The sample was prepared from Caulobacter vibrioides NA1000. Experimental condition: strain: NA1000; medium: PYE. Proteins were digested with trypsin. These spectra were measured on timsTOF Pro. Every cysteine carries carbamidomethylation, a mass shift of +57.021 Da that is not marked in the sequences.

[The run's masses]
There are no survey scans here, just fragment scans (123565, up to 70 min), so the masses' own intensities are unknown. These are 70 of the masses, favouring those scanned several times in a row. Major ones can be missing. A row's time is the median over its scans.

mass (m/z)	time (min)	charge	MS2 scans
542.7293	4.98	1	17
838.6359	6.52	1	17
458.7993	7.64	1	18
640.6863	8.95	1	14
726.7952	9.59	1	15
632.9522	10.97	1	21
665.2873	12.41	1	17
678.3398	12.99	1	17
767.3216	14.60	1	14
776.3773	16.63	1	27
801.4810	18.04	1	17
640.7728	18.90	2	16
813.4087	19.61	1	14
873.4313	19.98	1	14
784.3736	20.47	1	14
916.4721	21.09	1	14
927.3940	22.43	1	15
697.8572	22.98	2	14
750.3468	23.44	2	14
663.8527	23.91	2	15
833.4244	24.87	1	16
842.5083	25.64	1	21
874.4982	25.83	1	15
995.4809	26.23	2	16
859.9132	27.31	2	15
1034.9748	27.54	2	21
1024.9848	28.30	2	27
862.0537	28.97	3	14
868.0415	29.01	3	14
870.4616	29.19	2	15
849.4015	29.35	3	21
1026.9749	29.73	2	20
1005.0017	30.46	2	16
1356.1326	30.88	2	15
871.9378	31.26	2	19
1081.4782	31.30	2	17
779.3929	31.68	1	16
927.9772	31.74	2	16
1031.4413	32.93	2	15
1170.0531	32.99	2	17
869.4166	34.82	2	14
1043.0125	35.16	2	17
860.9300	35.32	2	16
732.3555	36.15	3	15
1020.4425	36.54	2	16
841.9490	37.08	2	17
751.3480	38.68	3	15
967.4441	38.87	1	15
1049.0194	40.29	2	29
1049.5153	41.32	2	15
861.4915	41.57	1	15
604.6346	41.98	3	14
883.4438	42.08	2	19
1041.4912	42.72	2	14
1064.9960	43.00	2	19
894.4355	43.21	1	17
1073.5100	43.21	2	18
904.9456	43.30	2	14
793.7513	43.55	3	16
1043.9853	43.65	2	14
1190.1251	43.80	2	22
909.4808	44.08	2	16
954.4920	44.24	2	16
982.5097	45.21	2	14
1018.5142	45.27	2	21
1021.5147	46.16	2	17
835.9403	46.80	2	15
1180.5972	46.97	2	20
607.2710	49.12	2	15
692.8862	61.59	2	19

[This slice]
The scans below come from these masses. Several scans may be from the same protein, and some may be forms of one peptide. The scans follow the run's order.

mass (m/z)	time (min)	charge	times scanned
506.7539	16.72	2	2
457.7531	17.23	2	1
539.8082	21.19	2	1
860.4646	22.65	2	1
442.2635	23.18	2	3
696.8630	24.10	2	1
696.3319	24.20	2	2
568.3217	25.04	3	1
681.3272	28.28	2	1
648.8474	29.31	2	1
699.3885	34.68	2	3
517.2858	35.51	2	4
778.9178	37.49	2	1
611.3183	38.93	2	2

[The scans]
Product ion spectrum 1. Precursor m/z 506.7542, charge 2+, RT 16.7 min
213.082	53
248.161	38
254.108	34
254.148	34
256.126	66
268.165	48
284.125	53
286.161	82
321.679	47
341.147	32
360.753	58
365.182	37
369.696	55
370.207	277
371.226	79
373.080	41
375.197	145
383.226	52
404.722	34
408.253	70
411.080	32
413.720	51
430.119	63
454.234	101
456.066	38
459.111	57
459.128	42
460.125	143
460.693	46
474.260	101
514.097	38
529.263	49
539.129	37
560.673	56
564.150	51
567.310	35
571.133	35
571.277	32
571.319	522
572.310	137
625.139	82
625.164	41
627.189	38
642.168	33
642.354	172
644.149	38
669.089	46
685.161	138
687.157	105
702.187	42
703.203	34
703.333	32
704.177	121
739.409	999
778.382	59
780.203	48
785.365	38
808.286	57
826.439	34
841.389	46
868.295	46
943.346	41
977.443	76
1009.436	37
Possible peptides:
- DASPAPVAER [99%]
Assignments:
256.13 internal ASP
268.17 internal APV
286.16 y5²⁺
321.68 y6²⁺
370.21 y7²⁺
375.20 y3
404.72 y8-H2O²⁺
413.72 y8²⁺
474.26 y4
571.32 y5
642.35 y6
739.41 y7
826.44 y8

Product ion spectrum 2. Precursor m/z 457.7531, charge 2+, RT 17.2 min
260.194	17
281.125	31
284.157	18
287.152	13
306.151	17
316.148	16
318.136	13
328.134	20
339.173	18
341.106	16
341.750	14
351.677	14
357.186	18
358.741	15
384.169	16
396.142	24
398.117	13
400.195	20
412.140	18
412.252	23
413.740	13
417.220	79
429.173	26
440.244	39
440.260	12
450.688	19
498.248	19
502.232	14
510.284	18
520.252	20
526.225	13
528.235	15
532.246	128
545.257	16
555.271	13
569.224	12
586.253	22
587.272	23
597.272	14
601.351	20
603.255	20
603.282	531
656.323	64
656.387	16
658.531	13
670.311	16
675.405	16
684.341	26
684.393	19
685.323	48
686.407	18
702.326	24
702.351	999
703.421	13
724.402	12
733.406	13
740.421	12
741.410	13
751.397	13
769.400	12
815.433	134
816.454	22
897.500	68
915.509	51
Possible peptides:
- VLVADNQR [99%]
Assignments:
351.68 y6²⁺
400.20 y3-NH3
417.22 y3
429.17 internal ADNQ
532.25 y4
586.25 y5-NH3
603.28 y5
684.34 y6-H2O
685.32 y6-NH3
702.35 y6
815.43 y7

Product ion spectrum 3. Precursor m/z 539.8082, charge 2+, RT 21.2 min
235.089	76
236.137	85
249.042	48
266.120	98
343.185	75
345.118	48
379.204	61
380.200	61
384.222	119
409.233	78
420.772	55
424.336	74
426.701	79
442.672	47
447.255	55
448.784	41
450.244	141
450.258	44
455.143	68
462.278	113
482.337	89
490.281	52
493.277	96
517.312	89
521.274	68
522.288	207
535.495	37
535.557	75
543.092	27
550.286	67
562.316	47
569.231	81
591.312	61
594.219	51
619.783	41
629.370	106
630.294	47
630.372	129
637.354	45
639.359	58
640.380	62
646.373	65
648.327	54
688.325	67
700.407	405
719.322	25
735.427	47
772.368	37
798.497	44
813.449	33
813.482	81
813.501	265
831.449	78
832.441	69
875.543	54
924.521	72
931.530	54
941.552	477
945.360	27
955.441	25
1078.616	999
Possible peptides:
- HQIAALAAAGR [99%]
Assignments:
266.12 b2
379.20 b3
384.22 internal QIAA
450.24 b4
521.27 b5
629.37 y7
700.41 y8
813.50 y9
924.52 y10-NH3
941.55 y10

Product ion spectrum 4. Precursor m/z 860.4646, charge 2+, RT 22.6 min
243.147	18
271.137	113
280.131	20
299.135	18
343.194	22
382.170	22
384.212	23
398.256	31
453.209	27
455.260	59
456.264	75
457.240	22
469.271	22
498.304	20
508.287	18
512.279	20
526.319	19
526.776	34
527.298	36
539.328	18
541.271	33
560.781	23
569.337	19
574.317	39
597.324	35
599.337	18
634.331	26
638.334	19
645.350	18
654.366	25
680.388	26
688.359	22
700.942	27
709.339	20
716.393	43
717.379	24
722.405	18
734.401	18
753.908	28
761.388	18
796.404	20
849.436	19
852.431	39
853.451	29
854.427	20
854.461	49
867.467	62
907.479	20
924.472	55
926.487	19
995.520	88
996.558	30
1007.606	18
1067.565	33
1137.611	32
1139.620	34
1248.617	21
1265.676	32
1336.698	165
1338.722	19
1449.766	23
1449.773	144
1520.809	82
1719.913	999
Possible peptides:
- AQAIAQAAAAHAAVEQAK [99%]
Assignments:
243.15 a3
271.14 b3
455.26 b5
457.24 y4-H2O
560.78 y12-NH3²⁺
574.32 y5
645.35 y6
654.37 b7
716.39 y7
853.45 y8
867.47 b10
907.48 y9-NH3
924.47 y9
995.52 y10
1137.61 y12
1248.62 y13-NH3
1265.68 y13
1336.70 y14
1449.77 y15
1520.81 y16
1719.91 precursor

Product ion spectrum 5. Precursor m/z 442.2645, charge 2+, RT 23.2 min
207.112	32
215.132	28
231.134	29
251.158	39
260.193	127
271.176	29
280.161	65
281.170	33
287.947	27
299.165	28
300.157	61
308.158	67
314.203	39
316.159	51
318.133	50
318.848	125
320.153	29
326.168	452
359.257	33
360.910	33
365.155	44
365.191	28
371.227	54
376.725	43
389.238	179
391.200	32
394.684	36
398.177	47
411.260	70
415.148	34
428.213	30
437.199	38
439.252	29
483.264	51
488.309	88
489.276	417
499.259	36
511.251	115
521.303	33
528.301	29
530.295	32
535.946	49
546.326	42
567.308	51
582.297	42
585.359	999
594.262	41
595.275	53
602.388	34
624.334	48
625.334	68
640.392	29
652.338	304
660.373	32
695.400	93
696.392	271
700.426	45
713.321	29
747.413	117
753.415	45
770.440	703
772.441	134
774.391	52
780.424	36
Possible peptides:
- IGQPVEIK [98%]
Assignments:
271.18 a3
308.16 internal PVE-H2O
326.17 internal PVE
371.23 y3-H2O
389.24 y3
439.25 internal PVEI
488.31 y4
585.36 y5
624.33 b6
695.40 y6-H2O
696.39 y6-NH3
753.42 y7-NH3
770.44 y7

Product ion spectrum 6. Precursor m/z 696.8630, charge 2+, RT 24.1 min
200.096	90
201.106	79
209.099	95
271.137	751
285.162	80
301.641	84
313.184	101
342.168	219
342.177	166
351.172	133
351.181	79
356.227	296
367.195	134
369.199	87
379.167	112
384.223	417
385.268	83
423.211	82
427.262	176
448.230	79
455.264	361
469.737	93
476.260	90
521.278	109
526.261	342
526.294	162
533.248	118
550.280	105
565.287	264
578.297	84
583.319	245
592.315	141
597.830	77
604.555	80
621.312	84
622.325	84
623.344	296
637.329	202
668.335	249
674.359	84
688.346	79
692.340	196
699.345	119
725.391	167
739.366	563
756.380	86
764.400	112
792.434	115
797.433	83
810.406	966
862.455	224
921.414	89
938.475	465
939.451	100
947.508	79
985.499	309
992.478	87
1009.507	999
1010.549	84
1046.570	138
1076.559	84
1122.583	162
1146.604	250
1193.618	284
Compared with scan 4, this peptide measures about 327.20 Da lighter. Shared peaks include scan 4's b3 and b5. Shifted by that mass: that scan's y8 to 526.26 (y5 here), y12 to 810.41 (y9 here), y13 to 938.48 (y10 here), y14 to 1009.51 (y11 here), y15 to 1122.58 (y12 here).
Possible peptides:
- AQAIAQAAAAHAAVE [99%]
Assignments:
271.14 b3
313.18 internal QAI
342.18 internal AQAA
356.23 a4
367.20 b4-NH3
384.22 b4
427.26 a5
455.26 b5
469.74 y10²⁺
526.26 y5
565.29 b13-NH3²⁺
583.32 b6
623.34 b14²⁺
637.33 b7-NH3
668.34 y7
688.35 precursor-NH3²⁺
725.39 b8
739.37 y8
810.41 y9
938.48 y10
992.48 y11-NH3
1009.51 y11
1122.58 y12
1146.60 b13
1193.62 y13

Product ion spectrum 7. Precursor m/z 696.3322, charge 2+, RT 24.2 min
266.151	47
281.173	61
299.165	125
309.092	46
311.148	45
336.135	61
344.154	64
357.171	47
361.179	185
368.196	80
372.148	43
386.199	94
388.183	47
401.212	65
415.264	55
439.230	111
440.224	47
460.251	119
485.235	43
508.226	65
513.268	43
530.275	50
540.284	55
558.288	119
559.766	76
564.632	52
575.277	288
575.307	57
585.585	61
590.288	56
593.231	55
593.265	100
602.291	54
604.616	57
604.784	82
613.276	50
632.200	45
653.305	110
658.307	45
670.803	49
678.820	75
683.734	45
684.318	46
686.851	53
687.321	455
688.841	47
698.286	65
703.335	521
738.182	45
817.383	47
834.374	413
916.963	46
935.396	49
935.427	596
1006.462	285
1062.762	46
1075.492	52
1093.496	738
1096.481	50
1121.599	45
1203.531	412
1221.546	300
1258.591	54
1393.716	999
Possible peptides:
- GLQSATMQDVADR [99%]
Assignments:
344.15 y3-NH3
361.18 y3
368.20 b4-H2O
386.20 b4
388.18 internal QSAT
439.23 b5-H2O
460.25 y4
540.28 b6-H2O
558.29 b6
575.28 y5
687.32 precursor-H2O²⁺
703.34 y6
817.38 b8
834.37 y7
935.43 y8
1006.46 y9
1075.49 y10-H2O
1093.50 y10
1203.53 y11-H2O
1221.55 y11

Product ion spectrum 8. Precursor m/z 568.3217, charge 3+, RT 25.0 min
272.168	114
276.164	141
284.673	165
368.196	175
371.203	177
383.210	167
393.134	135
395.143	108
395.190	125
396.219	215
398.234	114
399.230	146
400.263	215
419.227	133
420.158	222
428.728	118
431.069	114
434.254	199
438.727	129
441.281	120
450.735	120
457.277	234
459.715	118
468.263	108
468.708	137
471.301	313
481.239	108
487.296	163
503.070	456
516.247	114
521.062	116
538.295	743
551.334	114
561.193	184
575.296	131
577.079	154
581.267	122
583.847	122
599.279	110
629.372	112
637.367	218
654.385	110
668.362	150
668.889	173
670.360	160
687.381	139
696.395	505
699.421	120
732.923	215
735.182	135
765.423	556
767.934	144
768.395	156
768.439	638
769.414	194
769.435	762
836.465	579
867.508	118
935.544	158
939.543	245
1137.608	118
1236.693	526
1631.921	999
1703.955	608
Possible peptides:
- APAGAVAVQAVAEPAKPR [99%]
Assignments:
272.17 y2
276.16 y5-NH3²⁺
368.20 b5
400.26 y3
434.25 y8²⁺
471.30 y4
538.30 b7
551.33 y5-NH3
637.37 b8
765.42 b9
767.93 y16²⁺
768.44 y7
836.47 b10
867.51 y8
935.54 b11
1236.69 y12
1631.92 y17

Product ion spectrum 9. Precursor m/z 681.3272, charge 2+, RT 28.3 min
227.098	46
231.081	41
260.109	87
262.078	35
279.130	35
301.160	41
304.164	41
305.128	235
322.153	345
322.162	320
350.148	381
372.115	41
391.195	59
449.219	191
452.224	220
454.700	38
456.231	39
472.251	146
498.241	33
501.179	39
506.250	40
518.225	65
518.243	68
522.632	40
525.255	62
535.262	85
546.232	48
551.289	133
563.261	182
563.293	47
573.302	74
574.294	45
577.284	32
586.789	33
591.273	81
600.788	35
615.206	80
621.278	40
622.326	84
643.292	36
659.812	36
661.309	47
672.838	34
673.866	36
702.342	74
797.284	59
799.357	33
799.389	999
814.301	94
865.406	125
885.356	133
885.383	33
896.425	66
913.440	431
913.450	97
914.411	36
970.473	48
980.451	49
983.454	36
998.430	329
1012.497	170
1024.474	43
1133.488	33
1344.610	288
Possible peptides:
- WYVNPETPAER [99%]
Assignments:
304.16 y2
322.15 a2
350.15 b2
391.20 y7-H2O²⁺
449.22 b3
472.25 y4
498.24 y9-NH3²⁺
546.23 b4-NH3
563.26 b4
573.30 y5
643.29 b5-NH3
702.34 y6
799.39 y7
896.43 y8-NH3
913.44 y8
1012.50 y9

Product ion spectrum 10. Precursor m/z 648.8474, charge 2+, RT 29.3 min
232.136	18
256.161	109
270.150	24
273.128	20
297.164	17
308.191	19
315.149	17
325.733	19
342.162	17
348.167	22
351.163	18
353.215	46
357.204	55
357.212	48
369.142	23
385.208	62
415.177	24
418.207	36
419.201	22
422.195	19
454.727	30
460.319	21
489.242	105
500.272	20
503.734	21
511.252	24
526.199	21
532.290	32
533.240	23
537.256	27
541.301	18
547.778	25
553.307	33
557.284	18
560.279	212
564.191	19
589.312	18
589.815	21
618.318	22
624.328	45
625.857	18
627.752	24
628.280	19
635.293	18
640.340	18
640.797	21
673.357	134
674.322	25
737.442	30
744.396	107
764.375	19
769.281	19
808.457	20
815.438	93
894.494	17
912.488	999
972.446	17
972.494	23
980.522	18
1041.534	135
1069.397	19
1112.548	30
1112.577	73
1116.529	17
Possible peptides:
- ALAEPAALAAADGR [99%]
Assignments:
232.14 y2
256.16 b3
357.21 a4
385.21 b4
418.21 y4
489.24 y5
547.78 y12-H2O²⁺
553.31 b6
560.28 y6
624.33 b7
640.34 precursor-NH3²⁺
673.36 y7
744.40 y8
808.46 b9
815.44 y9
894.49 y10-H2O
912.49 y10
1041.53 y11
1112.58 y12

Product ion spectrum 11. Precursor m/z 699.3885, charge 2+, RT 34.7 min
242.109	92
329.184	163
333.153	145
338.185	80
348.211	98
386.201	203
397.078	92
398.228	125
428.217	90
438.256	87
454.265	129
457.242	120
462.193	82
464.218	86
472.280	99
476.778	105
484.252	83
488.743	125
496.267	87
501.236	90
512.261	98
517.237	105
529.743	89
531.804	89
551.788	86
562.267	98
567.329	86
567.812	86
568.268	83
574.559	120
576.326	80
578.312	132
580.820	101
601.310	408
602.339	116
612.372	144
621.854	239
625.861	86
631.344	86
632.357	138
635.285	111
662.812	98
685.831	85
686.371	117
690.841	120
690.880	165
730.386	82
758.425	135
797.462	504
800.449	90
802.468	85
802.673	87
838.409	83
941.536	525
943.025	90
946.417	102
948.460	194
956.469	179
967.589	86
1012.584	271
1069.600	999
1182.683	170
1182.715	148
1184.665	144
Possible peptides:
- SQLGAALRPGLSVE [99%]
Assignments:
329.18 b3
386.20 b4
454.27 internal PGLSV
457.24 b5
567.33 b12-H2O²⁺
567.81 b12-NH3²⁺
576.33 b12²⁺
601.31 y6
625.86 b13²⁺
690.88 precursor-NH3²⁺
797.46 b8
941.54 y9
1012.58 y10
1069.60 y11
1182.68 y12

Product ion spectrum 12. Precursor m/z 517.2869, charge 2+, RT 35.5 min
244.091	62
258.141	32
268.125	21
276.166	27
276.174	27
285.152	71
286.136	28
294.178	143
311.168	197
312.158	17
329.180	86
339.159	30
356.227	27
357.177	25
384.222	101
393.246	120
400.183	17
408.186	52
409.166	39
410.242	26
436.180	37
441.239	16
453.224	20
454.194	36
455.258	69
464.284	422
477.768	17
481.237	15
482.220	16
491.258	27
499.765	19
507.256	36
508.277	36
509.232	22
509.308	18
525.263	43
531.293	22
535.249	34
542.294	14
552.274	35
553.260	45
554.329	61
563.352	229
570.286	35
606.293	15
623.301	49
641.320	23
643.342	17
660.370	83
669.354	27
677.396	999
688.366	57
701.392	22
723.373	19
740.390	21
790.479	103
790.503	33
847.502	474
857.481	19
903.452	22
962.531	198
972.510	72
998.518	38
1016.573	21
Possible peptides:
- ADGLNVAVFK [99%]
Assignments:
244.09 b3
285.15 internal GLN
286.14 internal DGL
294.18 y2
329.18 a4
357.18 b4
384.22 internal GLNV
393.25 y3
400.18 internal DGLN
454.19 b5-NH3
464.28 y4
508.28 precursor-H2O²⁺
542.29 a6
552.27 b6-H2O
553.26 b6-NH3
563.35 y5
570.29 b6
641.32 b7
660.37 y6-NH3
677.40 y6
723.37 b8-NH3
740.39 b8
790.48 y7
847.50 y8
962.53 y9

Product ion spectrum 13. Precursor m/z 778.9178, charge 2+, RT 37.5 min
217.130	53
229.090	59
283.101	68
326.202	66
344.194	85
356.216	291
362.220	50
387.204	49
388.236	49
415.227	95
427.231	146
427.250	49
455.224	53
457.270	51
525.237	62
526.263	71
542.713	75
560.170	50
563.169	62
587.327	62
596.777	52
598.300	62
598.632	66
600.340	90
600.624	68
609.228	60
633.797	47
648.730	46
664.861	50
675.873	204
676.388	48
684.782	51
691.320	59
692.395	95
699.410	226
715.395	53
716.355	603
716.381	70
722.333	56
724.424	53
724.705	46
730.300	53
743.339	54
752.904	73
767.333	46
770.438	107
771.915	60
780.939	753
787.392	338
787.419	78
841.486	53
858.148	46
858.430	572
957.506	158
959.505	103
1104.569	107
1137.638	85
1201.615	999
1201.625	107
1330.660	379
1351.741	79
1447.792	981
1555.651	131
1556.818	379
Possible peptides:
- LIEPFVAAPAQASDK [99%]
Assignments:
356.22 b3
455.22 internal PAQAS
600.34 b5
699.41 b6
716.36 y7
770.44 b7
787.39 y8
841.49 b8
858.43 y9
957.51 y10
1104.57 y11
1137.64 b11
1201.63 y12
1330.66 y13

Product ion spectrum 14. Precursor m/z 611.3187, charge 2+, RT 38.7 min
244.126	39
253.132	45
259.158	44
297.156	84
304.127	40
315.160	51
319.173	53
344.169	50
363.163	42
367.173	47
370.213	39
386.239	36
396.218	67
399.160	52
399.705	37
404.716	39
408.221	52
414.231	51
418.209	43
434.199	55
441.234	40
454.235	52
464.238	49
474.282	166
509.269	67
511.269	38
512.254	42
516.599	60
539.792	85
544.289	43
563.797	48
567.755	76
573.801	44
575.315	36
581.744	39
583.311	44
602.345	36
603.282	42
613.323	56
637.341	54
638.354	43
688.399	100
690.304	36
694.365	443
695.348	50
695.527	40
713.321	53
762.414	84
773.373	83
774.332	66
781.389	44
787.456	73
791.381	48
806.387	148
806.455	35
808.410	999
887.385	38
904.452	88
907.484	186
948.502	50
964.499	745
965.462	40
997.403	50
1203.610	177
Possible peptides:
- GSIGVNGYLWR [99%]
Assignments:
297.16 b4-H2O
315.16 b4
344.17 y2-NH3
386.24 a5
396.22 b5-H2O
404.72 y6²⁺
414.23 b5
434.20 internal VNGY
454.24 y7²⁺
474.28 y3
573.80 y10-H2O²⁺
637.34 y4
694.37 y5
791.38 y6-NH3
808.41 y6
907.48 y7
964.50 y8

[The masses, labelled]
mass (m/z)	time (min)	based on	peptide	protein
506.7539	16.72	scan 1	DASPAPVAER	cckA
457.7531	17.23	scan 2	VLVADNQR	Multidrug resistance protein A, efflux pump (A0A0H3CCL9)
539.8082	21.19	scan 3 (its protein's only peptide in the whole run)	HQIAALAAAGR	Epoxide hydrolase (A0A0H3C661) (rests on one peptide)
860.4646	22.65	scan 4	AQAIAQAAAAHAAVEQAK	Multidrug resistance protein A, efflux pump (A0A0H3CCL9)
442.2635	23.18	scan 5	IGQPVEIK	Multidrug resistance protein A, efflux pump (A0A0H3CCL9)
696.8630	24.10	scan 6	AQAIAQAAAAHAAVE	Multidrug resistance protein A, efflux pump (A0A0H3CCL9)
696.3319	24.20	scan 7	GLQSATMQDVADR	TetR-family transcriptional regulator (A0A0H3C8I5)
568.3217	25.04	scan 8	APAGAVAVQAVAEPAKPR	cckA
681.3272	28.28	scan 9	WYVNPETPAER	DUF3576 domain-containing protein (A0A0H3CEJ8)
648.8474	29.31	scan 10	ALAEPAALAAADGR	cckA
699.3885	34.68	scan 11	SQLGAALRPGLSVE	Multidrug resistance protein A, efflux pump (A0A0H3CCL9)
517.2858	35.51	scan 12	ADGLNVAVFK	DUF3576 domain-containing protein (A0A0H3CEJ8)
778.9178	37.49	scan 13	LIEPFVAAPAQASDK	TetR-family transcriptional regulator (A0A0H3C8I5)
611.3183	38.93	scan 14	GSIGVNGYLWR	DUF3576 domain-containing protein (A0A0H3CEJ8)

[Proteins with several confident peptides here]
- Scans 1, 8 and 10: 3 peptides of histidine kinase (cckA, A0A0H3C8Q4). These scans cover residues 88-101, 180-189 and 545-562 of its 691 residues.
- Scans 2, 4, 5, 6 and 11: 5 peptides of Multidrug resistance protein A, efflux pump (CCNA_03830, A0A0H3CCL9). These scans cover residues 64-71, 192-209, 267-274 and 326-339 of its 369 residues.
- Scans 7 and 13: 2 peptides of TetR-family transcriptional regulator (CCNA_01608, A0A0H3C8I5). These scans cover residues 45-57 and 143-157 of its 224 residues.
- Scans 9, 12 and 14: 3 peptides of DUF3576 domain-containing protein (CCNA_03864, A0A0H3CEJ8). These scans cover residues 67-77, 102-112 and 126-135 of its 175 residues.